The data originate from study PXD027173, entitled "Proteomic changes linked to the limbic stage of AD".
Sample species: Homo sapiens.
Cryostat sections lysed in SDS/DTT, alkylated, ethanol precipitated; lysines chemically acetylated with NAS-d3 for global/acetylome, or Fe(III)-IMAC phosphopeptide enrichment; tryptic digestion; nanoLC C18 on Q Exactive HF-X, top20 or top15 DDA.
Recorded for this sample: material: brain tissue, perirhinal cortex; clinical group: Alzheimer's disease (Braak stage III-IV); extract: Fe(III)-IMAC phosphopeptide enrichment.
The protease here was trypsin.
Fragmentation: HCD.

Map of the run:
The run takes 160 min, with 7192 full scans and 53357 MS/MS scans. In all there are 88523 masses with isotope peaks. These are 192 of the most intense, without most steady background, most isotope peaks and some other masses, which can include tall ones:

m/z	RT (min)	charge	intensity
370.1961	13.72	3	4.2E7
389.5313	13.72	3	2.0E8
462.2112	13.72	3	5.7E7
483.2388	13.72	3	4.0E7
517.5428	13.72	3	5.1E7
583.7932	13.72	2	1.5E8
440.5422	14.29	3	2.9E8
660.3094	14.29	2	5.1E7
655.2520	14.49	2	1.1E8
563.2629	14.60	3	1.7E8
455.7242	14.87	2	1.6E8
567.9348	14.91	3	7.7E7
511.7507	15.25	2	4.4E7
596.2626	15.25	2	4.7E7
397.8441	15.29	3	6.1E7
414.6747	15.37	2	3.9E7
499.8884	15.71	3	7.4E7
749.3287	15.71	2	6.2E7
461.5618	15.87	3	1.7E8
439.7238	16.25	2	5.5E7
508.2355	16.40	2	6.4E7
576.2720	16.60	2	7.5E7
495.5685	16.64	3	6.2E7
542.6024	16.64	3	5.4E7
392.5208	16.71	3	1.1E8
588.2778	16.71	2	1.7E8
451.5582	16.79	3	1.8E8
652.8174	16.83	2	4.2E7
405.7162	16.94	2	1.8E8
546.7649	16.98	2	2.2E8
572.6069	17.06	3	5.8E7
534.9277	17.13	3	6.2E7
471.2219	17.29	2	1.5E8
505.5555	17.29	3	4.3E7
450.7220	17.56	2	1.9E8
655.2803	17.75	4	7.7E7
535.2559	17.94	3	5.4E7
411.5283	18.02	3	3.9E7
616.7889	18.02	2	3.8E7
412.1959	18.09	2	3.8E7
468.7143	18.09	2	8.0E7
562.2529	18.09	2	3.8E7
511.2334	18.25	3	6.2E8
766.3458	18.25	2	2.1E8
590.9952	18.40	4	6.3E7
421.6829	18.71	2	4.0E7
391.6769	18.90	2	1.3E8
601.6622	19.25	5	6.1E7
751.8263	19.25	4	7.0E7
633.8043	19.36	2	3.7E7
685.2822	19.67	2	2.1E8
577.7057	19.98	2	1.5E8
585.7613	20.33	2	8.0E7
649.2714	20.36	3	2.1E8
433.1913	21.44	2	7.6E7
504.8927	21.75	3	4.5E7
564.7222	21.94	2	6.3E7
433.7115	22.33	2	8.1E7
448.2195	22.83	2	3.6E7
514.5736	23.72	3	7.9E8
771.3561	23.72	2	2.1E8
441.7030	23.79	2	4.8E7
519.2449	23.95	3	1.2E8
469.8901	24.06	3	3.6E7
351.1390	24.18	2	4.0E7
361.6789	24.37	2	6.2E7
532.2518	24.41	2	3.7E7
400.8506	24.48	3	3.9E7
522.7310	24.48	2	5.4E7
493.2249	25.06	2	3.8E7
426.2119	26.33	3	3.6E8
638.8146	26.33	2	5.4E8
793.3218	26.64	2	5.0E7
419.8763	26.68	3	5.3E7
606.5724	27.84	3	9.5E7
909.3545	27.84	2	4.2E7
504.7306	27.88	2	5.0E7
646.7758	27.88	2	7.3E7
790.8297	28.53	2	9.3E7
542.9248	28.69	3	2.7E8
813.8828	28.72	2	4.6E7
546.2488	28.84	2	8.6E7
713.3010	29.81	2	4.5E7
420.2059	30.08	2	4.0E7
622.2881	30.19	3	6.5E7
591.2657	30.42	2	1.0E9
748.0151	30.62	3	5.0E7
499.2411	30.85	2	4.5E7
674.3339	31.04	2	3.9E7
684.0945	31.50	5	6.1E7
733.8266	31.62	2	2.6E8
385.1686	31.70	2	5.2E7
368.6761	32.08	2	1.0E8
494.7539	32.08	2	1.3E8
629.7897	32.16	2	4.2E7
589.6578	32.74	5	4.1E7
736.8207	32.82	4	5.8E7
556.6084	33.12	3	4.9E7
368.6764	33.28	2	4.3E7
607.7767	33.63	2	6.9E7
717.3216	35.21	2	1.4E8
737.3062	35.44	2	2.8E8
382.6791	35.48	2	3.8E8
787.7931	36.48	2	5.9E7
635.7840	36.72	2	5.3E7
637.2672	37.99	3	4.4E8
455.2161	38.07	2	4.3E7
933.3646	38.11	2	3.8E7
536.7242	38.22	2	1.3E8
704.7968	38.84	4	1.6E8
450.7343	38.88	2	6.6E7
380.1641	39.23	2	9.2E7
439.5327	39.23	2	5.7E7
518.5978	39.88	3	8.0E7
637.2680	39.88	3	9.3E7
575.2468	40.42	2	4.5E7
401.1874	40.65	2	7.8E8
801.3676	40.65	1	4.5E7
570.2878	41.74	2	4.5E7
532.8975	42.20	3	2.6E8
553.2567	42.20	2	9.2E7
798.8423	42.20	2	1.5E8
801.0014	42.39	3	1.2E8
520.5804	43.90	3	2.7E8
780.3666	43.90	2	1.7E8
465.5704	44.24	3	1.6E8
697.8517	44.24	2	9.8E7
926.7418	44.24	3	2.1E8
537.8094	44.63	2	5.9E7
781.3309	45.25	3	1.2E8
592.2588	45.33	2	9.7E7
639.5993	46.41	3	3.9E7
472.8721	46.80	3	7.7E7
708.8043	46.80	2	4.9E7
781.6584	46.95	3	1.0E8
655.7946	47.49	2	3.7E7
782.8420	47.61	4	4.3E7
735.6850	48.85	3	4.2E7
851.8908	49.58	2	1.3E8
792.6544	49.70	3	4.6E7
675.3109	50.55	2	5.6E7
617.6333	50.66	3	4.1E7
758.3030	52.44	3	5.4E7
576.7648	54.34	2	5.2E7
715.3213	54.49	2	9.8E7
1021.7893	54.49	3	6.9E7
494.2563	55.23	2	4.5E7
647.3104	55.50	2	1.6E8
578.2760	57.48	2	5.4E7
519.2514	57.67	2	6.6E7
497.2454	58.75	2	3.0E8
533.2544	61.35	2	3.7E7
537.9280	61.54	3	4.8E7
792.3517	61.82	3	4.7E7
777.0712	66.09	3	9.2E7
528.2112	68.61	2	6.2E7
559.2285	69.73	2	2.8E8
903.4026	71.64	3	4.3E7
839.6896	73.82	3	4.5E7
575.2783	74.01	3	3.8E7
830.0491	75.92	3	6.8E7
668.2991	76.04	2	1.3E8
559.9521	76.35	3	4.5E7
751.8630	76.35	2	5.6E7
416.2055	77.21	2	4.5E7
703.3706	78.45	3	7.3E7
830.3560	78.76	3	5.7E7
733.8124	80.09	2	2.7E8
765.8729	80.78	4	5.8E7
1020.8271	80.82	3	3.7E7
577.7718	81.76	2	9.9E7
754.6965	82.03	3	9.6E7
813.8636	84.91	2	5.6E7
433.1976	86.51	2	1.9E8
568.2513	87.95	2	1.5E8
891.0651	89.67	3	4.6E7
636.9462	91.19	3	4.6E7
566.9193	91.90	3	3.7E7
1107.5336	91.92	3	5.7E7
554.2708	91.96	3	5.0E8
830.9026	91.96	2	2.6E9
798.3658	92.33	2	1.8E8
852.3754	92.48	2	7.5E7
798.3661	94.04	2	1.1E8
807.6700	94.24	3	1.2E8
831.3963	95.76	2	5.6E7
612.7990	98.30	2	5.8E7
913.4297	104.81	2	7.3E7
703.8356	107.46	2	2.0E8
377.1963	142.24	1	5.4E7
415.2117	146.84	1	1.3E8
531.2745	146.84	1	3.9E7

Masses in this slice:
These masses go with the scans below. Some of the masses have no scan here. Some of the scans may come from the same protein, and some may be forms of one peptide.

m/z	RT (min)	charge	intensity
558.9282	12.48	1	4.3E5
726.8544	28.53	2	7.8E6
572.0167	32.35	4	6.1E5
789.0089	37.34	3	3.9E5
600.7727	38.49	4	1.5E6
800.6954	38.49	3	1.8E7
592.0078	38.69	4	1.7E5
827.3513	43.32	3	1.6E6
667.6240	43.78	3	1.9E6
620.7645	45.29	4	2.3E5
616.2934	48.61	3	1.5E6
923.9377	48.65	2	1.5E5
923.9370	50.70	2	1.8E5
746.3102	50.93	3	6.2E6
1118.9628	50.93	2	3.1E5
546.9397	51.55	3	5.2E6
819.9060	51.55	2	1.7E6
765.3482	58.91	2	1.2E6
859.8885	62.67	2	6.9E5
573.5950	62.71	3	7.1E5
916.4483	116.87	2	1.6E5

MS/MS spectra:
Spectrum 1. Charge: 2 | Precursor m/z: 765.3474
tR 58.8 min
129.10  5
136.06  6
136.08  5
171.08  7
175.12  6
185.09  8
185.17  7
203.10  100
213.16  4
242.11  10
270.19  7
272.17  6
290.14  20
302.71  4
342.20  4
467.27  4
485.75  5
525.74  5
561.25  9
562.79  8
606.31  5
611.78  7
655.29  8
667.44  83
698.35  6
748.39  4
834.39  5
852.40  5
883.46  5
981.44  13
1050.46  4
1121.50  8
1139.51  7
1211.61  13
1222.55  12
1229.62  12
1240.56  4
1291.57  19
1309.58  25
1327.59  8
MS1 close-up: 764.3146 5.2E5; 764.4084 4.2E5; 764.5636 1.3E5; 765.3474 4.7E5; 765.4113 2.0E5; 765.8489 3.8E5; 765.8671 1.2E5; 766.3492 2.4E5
Interpreted peaks:
- y2 +PS, 203.10
- y3 +S, 290.14
- b2 +RL, 270.19
- b7, 852.40
- b8 +E, 981.44
- b10 +SA, 1139.51
- b11 +T, 1240.56
- b12 +S, 1327.59
- y2-H2O, 185.09
- b4-H3PO4, 467.27
- b7-H2O, 834.39
- b8-H3PO4, 883.46
- b9-H2O, 1050.46
- b9-H3PO4++, 485.75
- b9-H2O++, 525.74
- b10-H2O, 1121.50
- b10-H2O++, 561.25
- b11-H2O, 1222.55
- b11-H2O++, 611.78
- b12-H3PO4, 1229.62
- b12-H2O, 1309.58
- b12-H2O++, 655.29
ID: RLS[+79.9663]QSSLESATSPS - 0.65; alternatively RLSQS[+79.9663]SLESATSPS - 0.25; alternatively RLSQSS[+79.9663]LESATSPS - 0.10

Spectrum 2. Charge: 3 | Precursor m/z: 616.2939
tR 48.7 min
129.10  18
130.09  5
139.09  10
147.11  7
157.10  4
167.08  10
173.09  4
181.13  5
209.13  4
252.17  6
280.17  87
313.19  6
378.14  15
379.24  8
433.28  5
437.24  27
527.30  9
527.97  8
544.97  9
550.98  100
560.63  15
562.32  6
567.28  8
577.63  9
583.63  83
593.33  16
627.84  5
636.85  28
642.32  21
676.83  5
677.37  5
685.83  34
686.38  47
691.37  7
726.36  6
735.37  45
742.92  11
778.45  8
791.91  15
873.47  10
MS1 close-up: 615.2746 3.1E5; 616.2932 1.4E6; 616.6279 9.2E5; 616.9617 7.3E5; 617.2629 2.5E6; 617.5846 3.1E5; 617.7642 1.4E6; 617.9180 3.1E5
Interpreted peaks:
- y1 +K, 147.11
- y4 +GTK, 433.28
- y5 +E, 562.32
- y6 +E, 691.37
- y11++, 642.32
- y12++ +S, 685.83
- y13++ +V, 735.37
- y14++ +L, 791.91
- y15+++ +P, 560.63
- b3 +S[+79.9663]PL, 378.14
- y1-H2O, 129.10
- y1-NH3, 130.09
- y8-H3PO4, 873.47
- y8-H3PO4++, 437.24
- y11-H3PO4++, 593.33
- y12-H3PO4++, 636.85
- y12-H2O++, 676.83
- y13-H3PO4++, 686.38
- y13-H2O++, 726.36
- y14-H3PO4++, 742.92
- b2-H3PO4, 167.08
- b3-H3PO4, 280.17
- b4-H3PO4, 379.24
- b8-H3PO4, 778.45
- parent-H3PO4+++, 583.63
- internal PSK, 313.19
ID: S[+79.9663]PLVSPSKS[+79.9663]LEEGTKK - 0.99

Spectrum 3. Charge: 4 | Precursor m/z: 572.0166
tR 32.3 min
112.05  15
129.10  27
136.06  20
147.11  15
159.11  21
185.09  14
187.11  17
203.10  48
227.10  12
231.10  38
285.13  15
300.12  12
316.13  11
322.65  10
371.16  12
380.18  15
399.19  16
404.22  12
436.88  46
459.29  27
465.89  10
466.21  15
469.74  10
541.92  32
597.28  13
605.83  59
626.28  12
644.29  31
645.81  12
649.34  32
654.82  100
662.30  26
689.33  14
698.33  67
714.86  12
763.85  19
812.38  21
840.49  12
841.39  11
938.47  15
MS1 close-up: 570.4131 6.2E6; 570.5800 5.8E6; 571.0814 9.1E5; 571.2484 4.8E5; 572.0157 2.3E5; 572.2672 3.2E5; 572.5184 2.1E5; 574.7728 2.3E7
Interpreted peaks:
- y1 +K, 147.11
- y4 +PSK, 459.29
- y8, 938.47
- y8++, 469.74
- y12++, 654.82
- y12+++, 436.88
- y13++ +S, 698.33
- y13+++, 465.89
- y14++ +M, 763.85
- y15++ +P, 812.38
- y15+++, 541.92
- b2 +TE, 231.10
- b7, 662.30
- y1-H2O, 129.10
- y8-H3PO4, 840.49
- y11-H2O++, 597.28
- y12-H3PO4++, 605.83
- y12-H2O++, 645.81
- y13-H3PO4++, 649.34
- y13-H2O++, 689.33
- y14-H3PO4++, 714.86
- b3-H2O, 300.12
- b4-H2O, 399.19
- b7-H2O, 644.29
- a2, 203.10
- internal SV-CO, 159.11
- internal SP, 185.09
- internal SV, 187.11
- internal PE, 227.10
- internal PMS, 316.13
- internal SPEG, 371.16
ID: TESVTSGPMSPEGSPSKS[+79.9663]PSKK - 0.70; alternatively TESVTSGPMSPEGSPS[+79.9663]KSPSKK - 0.15

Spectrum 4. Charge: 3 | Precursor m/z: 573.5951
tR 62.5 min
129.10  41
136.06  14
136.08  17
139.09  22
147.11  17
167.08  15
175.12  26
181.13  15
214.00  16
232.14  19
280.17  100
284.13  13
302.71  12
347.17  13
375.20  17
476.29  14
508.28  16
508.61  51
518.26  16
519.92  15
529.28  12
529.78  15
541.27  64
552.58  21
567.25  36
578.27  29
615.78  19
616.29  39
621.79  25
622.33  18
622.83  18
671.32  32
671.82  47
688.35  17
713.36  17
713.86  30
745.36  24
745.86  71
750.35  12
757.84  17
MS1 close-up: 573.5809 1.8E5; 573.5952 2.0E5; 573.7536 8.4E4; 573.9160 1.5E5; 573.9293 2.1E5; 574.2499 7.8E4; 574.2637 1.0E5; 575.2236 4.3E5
Relative to scan 2, the neutral mass is about 128.10 Da lighter. Recurring here: that scan's y1. Moved by the same mass, divided by the ion's charge: that scan's y11++ to 578.27 (y10++ here), y12++ to 621.79 (y11++ here), y13++ to 671.32 (y12++ here).
Interpreted peaks:
- y1 +K, 147.11
- y10++, 578.27
- y11++ +S, 621.79
- y12++ +V, 671.32
- y1-H2O, 129.10
- y7-H3PO4, 745.36
- y10-H3PO4++, 529.28
- y12-H3PO4++, 622.33
- b2-H3PO4, 167.08
- b3-H3PO4, 280.17
- y10-H3PO4++ isotope, 529.78
- y12-H3PO4++ isotope, 622.83
- y12++ isotope, 671.82
ID: S[+79.9663]PLVSPSKS[+79.9663]LEEGTK - 0.50; alternatively S[+79.9663]PLVSPSKSLEEGT[+79.9663]K - 0.35; alternatively another sequence or form - 0.15

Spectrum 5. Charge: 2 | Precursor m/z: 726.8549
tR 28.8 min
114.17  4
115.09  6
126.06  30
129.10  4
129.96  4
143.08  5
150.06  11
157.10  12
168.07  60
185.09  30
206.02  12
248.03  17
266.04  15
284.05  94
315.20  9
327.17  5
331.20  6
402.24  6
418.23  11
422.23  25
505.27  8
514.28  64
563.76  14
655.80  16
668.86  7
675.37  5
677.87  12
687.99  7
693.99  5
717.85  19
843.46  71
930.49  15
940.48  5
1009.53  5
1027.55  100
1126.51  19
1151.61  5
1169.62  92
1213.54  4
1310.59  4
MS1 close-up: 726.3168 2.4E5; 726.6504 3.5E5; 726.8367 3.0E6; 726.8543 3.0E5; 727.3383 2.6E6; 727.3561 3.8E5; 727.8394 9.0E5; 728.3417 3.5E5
Interpreted peaks:
- y3 +PSK, 331.20
- y4 +S, 418.23
- y1-H2O, 129.10
- parent-H3PO4++, 677.87
- parent-H2O++, 717.85
ID: EAETKS[+79.9663]PLVSPSK - 0.55; alternatively EAET[+79.9663]KSPLVSPSK - 0.05; alternatively another sequence or form - 0.40

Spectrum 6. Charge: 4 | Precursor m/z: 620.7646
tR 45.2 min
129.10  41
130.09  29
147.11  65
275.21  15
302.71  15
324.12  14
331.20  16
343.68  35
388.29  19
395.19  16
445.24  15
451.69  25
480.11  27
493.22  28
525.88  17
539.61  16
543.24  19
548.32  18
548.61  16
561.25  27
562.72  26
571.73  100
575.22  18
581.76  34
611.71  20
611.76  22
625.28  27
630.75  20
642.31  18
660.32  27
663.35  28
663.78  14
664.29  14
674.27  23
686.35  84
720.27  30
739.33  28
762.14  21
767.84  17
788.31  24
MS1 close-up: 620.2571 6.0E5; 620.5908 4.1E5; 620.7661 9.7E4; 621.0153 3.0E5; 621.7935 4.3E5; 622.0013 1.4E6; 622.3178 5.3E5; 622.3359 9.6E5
Interpreted peaks:
- y1 +K, 147.11
- y3 +PS, 331.20
- y11++, 630.75
- y12++ +S, 674.27
- y14++ +PM, 788.31
- y14+++, 525.88
- b5, 561.25
- b6 +V, 660.32
- y1-H2O, 129.10
- y1-NH3, 130.09
- y11-H3PO4++, 581.76
- y12-H3PO4++, 625.28
- y14-H3PO4++, 739.33
- y15-H3PO4++, 767.84
- b5-H2O, 543.24
- b6-H2O, 642.31
ID: DKTESVTSGPMSPEGS[+79.9663]PSKS[+79.9663]PSK - 0.65; alternatively DKTESVTSGPMSPEGS[+79.9663]PS[+79.9663]KSPSK - 0.10; alternatively DKTESVTSGPMSPEGSPS[+79.9663]KS[+79.9663]PSK - 0.10

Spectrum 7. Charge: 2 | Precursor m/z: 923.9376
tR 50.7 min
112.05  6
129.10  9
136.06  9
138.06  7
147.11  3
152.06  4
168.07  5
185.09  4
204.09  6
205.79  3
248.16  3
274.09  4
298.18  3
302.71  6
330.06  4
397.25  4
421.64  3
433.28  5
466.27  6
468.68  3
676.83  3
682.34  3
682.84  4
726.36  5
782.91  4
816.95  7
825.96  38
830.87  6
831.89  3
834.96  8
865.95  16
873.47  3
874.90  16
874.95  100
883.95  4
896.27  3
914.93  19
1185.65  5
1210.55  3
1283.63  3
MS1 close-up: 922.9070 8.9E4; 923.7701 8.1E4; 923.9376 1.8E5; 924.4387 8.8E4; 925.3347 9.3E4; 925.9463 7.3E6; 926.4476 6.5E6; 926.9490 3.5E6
Interpreted peaks:
- y1 +K, 147.11
- y4 +GTK, 433.28
- y11, 1283.63
- y14++ +LVS[+79.9663], 831.89
- b2 +SP, 185.09
- b3 +L, 298.18
- b4 +V, 397.25
- y1-H2O, 129.10
- y8-H3PO4, 873.47
- y11-H3PO4, 1185.65
- y12-H3PO4++, 676.83
- y13-H3PO4++, 726.36
- y14-H3PO4++, 782.91
- b5-H3PO4, 466.27
- parent-H3PO4++, 874.95
- parent-H2O++, 914.93
ID: SPLVS[+79.9663]PSKS[+79.9663]LEEGTKK - 0.75; alternatively SPLVS[+79.9663]PS[+79.9663]KSLEEGTKK - 0.10

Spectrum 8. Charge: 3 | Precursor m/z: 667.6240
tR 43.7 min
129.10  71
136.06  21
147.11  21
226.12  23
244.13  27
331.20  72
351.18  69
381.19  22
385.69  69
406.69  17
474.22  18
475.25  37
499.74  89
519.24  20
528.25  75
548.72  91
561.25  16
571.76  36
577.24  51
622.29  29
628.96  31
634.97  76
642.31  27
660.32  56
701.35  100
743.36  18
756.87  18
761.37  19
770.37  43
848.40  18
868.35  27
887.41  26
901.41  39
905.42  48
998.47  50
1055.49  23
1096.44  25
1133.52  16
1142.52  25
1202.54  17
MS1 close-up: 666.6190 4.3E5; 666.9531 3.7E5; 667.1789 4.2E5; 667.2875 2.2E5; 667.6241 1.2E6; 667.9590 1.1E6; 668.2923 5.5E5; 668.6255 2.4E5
Interpreted peaks:
- y1 +K, 147.11
- y3 +PS, 331.20
- y5 +GS, 475.25
- y7 +PE, 701.35
- y7++, 351.18
- y8 +S[+79.9663], 868.35
- y10 +PM, 1096.44
- y10++, 548.72
- y11++ +G, 577.24
- b2 +DK, 244.13
- b4 +TE, 474.22
- b5 +S, 561.25
- b6 +V, 660.32
- b7 +T, 761.37
- b7++, 381.19
- b8 +S, 848.40
- b9 +G, 905.42
- b11 +PM, 1133.52
- y1-H2O, 129.10
- y8-H3PO4, 770.37
- y8-H3PO4++, 385.69
- y9-H3PO4, 901.41
- y10-H3PO4, 998.47
- y10-H3PO4++, 499.74
- y11-H3PO4, 1055.49
- y11-H3PO4++, 528.25
- y12-H3PO4, 1142.52
- y12-H3PO4++, 571.76
- y13-H3PO4++, 622.29
- b2-H2O, 226.12
- b6-H2O, 642.31
- b7-H2O, 743.36
- b9-H2O, 887.41
- b12-H3PO4, 1202.54
- parent-H3PO4+++, 634.97
ID: DKTESVTSGPMS[+79.9663]PEGSPSK - 0.99

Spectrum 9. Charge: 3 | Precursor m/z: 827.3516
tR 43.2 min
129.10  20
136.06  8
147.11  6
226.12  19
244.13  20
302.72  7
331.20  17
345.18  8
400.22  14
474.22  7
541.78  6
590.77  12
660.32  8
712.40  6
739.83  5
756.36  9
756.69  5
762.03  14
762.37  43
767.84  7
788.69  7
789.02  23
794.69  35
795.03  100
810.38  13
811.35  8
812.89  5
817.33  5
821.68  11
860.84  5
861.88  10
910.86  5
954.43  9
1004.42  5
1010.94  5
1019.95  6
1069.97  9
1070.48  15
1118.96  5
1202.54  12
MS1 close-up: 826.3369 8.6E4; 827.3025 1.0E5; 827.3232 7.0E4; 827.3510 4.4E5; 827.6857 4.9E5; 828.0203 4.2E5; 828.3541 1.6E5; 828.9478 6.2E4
Relative to scan 8, this peptide measures about 479.18 Da heavier. Shared peaks include scan 8's b2, b4, b6, y1 and y3. Moved by the same mass, divided by the ion's charge: that scan's y5 to 954.43 (y9 here), y7++ to 590.77 (y11++ here).
Interpreted peaks:
- y1 +K, 147.11
- y3 +PS, 331.20
- y7, 810.38
- y9 +GS, 954.43
- y11++ +PE, 590.77
- y17++, 910.86
- y21++, 1118.96
- b2 +DK, 244.13
- b3 +T, 345.18
- b4 +E, 474.22
- b6 +SV, 660.32
- y1-H2O, 129.10
- y4-H3PO4, 400.22
- y7-H3PO4, 712.40
- y11-H3PO4++, 541.78
- y15-H3PO4++, 767.84
- y16-H3PO4++, 811.35
- y17-H3PO4++, 861.88
- y21-H3PO4++, 1069.97
- b2-H2O, 226.12
- b12-H3PO4, 1202.54
- parent-H3PO4+++, 794.69
- parent-NH3+++, 821.68
- y21-H3PO4++ isotope, 1070.48
ID: DKTESVTSGPMS[+79.9663]PEGSPSKS[+79.9663]PSK - 0.90

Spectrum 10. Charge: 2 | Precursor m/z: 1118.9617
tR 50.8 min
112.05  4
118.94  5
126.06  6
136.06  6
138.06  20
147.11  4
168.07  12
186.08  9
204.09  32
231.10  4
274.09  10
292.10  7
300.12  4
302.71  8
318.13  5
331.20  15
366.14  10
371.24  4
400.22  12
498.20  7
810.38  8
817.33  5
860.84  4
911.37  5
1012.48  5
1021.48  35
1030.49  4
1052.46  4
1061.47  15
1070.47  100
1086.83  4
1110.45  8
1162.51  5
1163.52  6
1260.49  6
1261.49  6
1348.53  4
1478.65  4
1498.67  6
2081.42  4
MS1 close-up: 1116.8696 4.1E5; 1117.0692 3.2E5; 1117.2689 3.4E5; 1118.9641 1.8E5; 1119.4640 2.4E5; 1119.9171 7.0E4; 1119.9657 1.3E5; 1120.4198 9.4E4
Relative to scan 9, the neutral mass is about 243.12 Da lighter. Recurring here: scan 9's y1, y3 and y7. Moved by the same mass: that scan's b4 to 231.10 (b2 here).
Interpreted peaks:
- y1 +K, 147.11
- y3 +PS, 331.20
- y4 +S[+79.9663], 498.20
- y7 +PSK, 810.38
- y11, 1260.49
- b2 +TE, 231.10
- b3 +S, 318.13
- y4-H3PO4, 400.22
- y11-H3PO4, 1162.51
- b3-H2O, 300.12
- parent-NH3++, 1110.45
- y11-H3PO4 isotope, 1163.52
- y11 isotope, 1261.49
ID: TESVTSGPMSPEGS[+79.9663]PSKS[+79.9663]PSK - 0.85; alternatively another sequence or form - 0.15

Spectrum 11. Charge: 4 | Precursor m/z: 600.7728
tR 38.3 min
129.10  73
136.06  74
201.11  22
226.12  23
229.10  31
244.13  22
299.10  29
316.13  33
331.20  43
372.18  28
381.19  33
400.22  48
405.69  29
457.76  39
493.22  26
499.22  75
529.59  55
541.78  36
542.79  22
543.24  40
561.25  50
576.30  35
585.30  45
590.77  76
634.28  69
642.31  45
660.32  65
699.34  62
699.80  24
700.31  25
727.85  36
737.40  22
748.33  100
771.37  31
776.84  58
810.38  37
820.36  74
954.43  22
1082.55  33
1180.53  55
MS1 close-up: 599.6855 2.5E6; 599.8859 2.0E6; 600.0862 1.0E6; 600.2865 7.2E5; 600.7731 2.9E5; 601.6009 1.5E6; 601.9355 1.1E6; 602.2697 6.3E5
Against scan 9, this peptide measures about 79.97 Da lighter. The peaks in common include that scan's b2, b6, y3, y7, y9 and y11++.
Interpreted peaks:
- y3 +PSK, 331.20
- y7, 810.38
- y7++, 405.69
- y9 +GS, 954.43
- y11 +PE, 1180.53
- y11++, 590.77
- y12++ +S, 634.28
- y13++ +M, 699.80
- y14++ +P, 748.33
- y14+++, 499.22
- y15++ +G, 776.84
- y16++ +S, 820.36
- b2 +DK, 244.13
- b5 +TES, 561.25
- b6 +V, 660.32
- b7++ +T, 381.19
- y1-H2O, 129.10
- y4-H3PO4, 400.22
- y11-H3PO4, 1082.55
- y11-H3PO4++, 541.78
- y12-H3PO4++, 585.30
- y14-H3PO4++, 699.34
- y15-H3PO4++, 727.85
- y16-H3PO4++, 771.37
- b2-H2O, 226.12
- b4-NH3++, 229.10
- b5-H2O, 543.24
- b6-H2O, 642.31
- b7-H2O++, 372.18
- internal PMS, 316.13
- y13++ isotope, 700.31
ID: DKTESVTSGPMSPEGSPSKS[+79.9663]PSK - 0.95

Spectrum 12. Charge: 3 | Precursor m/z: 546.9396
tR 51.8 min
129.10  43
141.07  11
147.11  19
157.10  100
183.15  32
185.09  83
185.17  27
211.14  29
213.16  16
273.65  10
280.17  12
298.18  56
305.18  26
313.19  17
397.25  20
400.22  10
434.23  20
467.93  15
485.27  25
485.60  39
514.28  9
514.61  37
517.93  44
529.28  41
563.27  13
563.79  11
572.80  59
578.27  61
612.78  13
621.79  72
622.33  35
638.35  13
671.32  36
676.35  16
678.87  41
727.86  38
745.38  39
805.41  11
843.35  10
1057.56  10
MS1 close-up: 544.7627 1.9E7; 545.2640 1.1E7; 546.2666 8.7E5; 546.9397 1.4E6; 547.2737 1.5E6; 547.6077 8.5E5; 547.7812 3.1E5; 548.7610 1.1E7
Interpreted peaks:
- y1 +K, 147.11
- y3 +GT, 305.18
- y4 +E, 434.23
- y5 +E, 563.27
- y6 +L, 676.35
- y7 +S[+79.9663], 843.35
- y10++ +PSK, 578.27
- y11++ +S, 621.79
- y12++ +V, 671.32
- y13++ +L, 727.86
- y14+++ +P, 517.93
- b2 +SP, 185.09
- b3 +L, 298.18
- b4 +V, 397.25
- y1-H2O, 129.10
- y7-H3PO4, 745.38
- y10-H3PO4, 1057.56
- y10-H3PO4++, 529.28
- y11-H3PO4++, 572.80
- y11-H2O++, 612.78
- y12-H3PO4++, 622.33
- y13-H3PO4++, 678.87
- b3-H2O, 280.17
- a2, 157.10
- parent-H3PO4+++, 514.28
- internal PL-CO, 183.15
- internal LV-CO, 185.17
- internal PL, 211.14
- internal LV, 213.16
- internal PSK, 313.19
- internal SPSK, 400.22
ID: SPLVSPSKS[+79.9663]LEEGTK - 0.95

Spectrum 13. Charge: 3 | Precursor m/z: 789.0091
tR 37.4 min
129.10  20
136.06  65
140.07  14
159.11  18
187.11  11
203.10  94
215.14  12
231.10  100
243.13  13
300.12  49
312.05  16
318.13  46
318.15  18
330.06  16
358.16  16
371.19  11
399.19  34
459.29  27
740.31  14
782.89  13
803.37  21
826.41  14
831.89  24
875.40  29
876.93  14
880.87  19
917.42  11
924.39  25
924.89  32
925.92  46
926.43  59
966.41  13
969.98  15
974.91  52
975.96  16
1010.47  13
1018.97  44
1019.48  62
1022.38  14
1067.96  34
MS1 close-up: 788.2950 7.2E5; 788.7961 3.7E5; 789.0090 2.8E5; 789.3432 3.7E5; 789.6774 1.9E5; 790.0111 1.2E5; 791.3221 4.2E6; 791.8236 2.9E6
Interpreted peaks:
- y4, 459.29
- y16++, 880.87
- y17++ +S, 924.39
- y18++ +T, 974.91
- y20++ +SV, 1067.96
- b2 +TE, 231.10
- b3 +S, 318.13
- y1-H2O, 129.10
- y15-H3PO4++, 803.37
- y16-H3PO4++, 831.89
- y17-H3PO4++, 875.40
- y18-H3PO4++, 925.92
- y18-NH3++, 966.41
- y20-H3PO4++, 1018.97
- b3-H2O, 300.12
- b4-H2O, 399.19
- a2, 203.10
- internal SV-CO, 159.11
- internal SV, 187.11
- y17++ isotope, 924.89
- y18-H3PO4++ isotope, 926.43
- y20-H3PO4++ isotope, 1019.48
ID: TESVTSGPMSPEGS[+79.9663]PSKS[+79.9663]PSKK - 0.30; alternatively TESVTSGPMSPEGSPS[+79.9663]KS[+79.9663]PSKK - 0.20; alternatively TESVTSGPMS[+79.9663]PEGSPSKS[+79.9663]PSKK - 0.10; alternatively TESVTSGPMSPEGS[+79.9663]PS[+79.9663]KSPSKK - 0.10; alternatively another sequence or form - 0.30

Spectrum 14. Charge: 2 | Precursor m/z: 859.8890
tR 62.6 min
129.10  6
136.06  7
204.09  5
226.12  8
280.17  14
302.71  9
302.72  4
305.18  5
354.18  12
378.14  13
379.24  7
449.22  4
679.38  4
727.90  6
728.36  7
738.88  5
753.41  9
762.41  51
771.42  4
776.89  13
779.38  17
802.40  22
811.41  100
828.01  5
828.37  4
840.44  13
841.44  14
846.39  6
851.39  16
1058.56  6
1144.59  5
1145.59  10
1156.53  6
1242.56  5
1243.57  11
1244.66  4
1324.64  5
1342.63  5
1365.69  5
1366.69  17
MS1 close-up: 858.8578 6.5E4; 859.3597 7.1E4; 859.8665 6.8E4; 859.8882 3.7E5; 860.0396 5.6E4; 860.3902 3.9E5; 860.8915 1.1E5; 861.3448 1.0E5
Interpreted peaks:
- y3 +GTK, 305.18
- y11, 1242.56
- b3 +S[+79.9663]PL, 378.14
- y1-H2O, 129.10
- y10-NH3, 1058.56
- y11-H3PO4, 1144.59
- b3-H3PO4, 280.17
- b4-H3PO4, 379.24
- parent-NH3++, 851.39
ID: S[+79.9663]PLVS[+79.9663]PSKSLEEGTK - 0.20; alternatively S[+79.9663]PLVSPSKS[+79.9663]LEEGTK - 0.20; alternatively S[+79.9663]PLVSPS[+79.9663]KSLEEGTK - 0.15; alternatively another sequence or form - 0.45

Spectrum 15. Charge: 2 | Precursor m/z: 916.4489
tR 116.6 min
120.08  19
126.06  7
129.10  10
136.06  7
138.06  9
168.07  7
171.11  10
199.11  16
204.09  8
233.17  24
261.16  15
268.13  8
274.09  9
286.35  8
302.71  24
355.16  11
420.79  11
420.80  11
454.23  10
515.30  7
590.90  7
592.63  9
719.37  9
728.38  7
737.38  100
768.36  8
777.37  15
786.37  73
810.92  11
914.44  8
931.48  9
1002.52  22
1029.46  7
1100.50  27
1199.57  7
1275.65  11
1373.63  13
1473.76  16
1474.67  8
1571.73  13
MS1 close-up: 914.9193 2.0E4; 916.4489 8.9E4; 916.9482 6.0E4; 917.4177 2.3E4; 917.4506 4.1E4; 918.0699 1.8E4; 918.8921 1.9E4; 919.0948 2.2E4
Interpreted peaks:
- y8, 914.44
- y9 +D, 1029.46
- y10 +A, 1100.50
- y11 +V, 1199.57
- y13 +SS, 1373.63
- y14 +T, 1474.67
- y15 +P, 1571.73
- y15++, 786.37
- b2 +LF, 261.16
- y5-H3PO4, 515.30
- y9-H3PO4, 931.48
- y10-H3PO4, 1002.52
- y13-H3PO4, 1275.65
- y15-H3PO4, 1473.76
- y15-H3PO4++, 737.38
- y15-H2O++, 777.37
- y16-H3PO4++, 810.92
- a2, 233.17
- internal VA, 171.11
- internal PT, 199.11
- Imm-F, 120.08
ID: LFPTSSVADSTLGS[+79.9663]LTR - 0.60; alternatively LFPTSSVADSTLGSLT[+79.9663]R - 0.30

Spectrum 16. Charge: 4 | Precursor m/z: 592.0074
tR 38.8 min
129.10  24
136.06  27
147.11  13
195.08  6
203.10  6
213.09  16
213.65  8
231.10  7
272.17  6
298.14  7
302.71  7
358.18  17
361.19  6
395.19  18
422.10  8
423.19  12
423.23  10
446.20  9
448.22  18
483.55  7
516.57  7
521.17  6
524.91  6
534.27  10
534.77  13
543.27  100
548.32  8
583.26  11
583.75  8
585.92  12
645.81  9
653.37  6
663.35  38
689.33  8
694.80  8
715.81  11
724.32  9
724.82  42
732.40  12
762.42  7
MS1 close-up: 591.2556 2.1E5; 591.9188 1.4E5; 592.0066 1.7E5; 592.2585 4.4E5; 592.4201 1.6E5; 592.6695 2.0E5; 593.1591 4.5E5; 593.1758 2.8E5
Interpreted peaks:
- y1 +K, 147.11
- y12++, 694.80
- b2 +TE, 231.10
- y1-H2O, 129.10
- y12-H3PO4++, 645.81
- y13-H3PO4++, 689.33
- b2-H2O, 213.09
- a2, 203.10
ID: TESVTSGPMSPEGS[+79.9663]PSKS[+79.9663]PSKK - 0.30; alternatively TESVTSGPMSPEGS[+79.9663]PSKSPS[+79.9663]KK - 0.10; alternatively TESVTSGPMSPEGSPSKS[+79.9663]PS[+79.9663]KK - 0.05; alternatively TESVTSGPMSPEGSPS[+79.9663]KS[+79.9663]PSKK - 0.05; alternatively another sequence or form - 0.50

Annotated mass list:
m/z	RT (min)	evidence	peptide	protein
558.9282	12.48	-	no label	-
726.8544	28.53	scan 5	EAETKS[+79.9663]PLVSPSK (uncertain)	ADD2, if the peptide is right
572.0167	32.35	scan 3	TESVTSGPMSPEGSPSKS[+79.9663]PSKK (site uncertain)	ADD2
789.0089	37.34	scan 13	TESVTSGPMSPEGS[+79.9663]PSKS[+79.9663]PSKK (only a guess)	ADD2, if the peptide is right
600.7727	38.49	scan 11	DKTESVTSGPMSPEGSPSKS[+79.9663]PSK	ADD2
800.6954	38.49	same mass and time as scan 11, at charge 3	DKTESVTSGPMSPEGSPSKS[+79.9663]PSK	ADD2
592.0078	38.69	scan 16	TESVTSGPMSPEGS[+79.9663]PSKS[+79.9663]PSKK (only a guess)	ADD2, if the peptide is right
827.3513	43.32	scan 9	DKTESVTSGPMS[+79.9663]PEGSPSKS[+79.9663]PSK	ADD2
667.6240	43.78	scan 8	DKTESVTSGPMS[+79.9663]PEGSPSK	ADD2
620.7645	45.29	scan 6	DKTESVTSGPMSPEGS[+79.9663]PSKS[+79.9663]PSK (site uncertain)	ADD2
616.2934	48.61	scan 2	S[+79.9663]PLVSPSKS[+79.9663]LEEGTKK	ADD2
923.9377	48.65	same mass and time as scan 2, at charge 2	S[+79.9663]PLVSPSKS[+79.9663]LEEGTKK	ADD2
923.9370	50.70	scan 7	SPLVS[+79.9663]PSKS[+79.9663]LEEGTKK (site uncertain)	ADD2
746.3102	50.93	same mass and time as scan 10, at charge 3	TESVTSGPMSPEGS[+79.9663]PSKS[+79.9663]PSK	ADD2
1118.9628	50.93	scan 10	TESVTSGPMSPEGS[+79.9663]PSKS[+79.9663]PSK	ADD2
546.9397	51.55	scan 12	SPLVSPSKS[+79.9663]LEEGTK	ADD2
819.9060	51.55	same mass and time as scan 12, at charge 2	SPLVSPSKS[+79.9663]LEEGTK	ADD2
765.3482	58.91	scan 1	RLS[+79.9663]QSSLESATSPS (site uncertain)	RIMS3
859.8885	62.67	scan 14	S[+79.9663]PLVS[+79.9663]PSKSLEEGTK (only a guess)	ADD2, if the peptide is right
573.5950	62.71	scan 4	S[+79.9663]PLVSPSKS[+79.9663]LEEGTK (site uncertain)	ADD2
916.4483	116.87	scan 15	LFPTSSVADSTLGS[+79.9663]LTR (site uncertain)	RIMS3

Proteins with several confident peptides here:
- Scans 1 and 15: 2 peptides of Regulating synaptic membrane exocytosis protein 3 (RIMS3, Q9UJD0). These scans cover residues 276-306 of its 308 residues.
- Scans 2, 3, 4, 6, 7, 8, 9, 10, 11 and 12: 6 peptides of Beta-adducin (ADD2, P35612). These scans cover residues 613-628 and 682-705 of its 726 residues. Scans 5, 13, 14 and 16 may belong here too.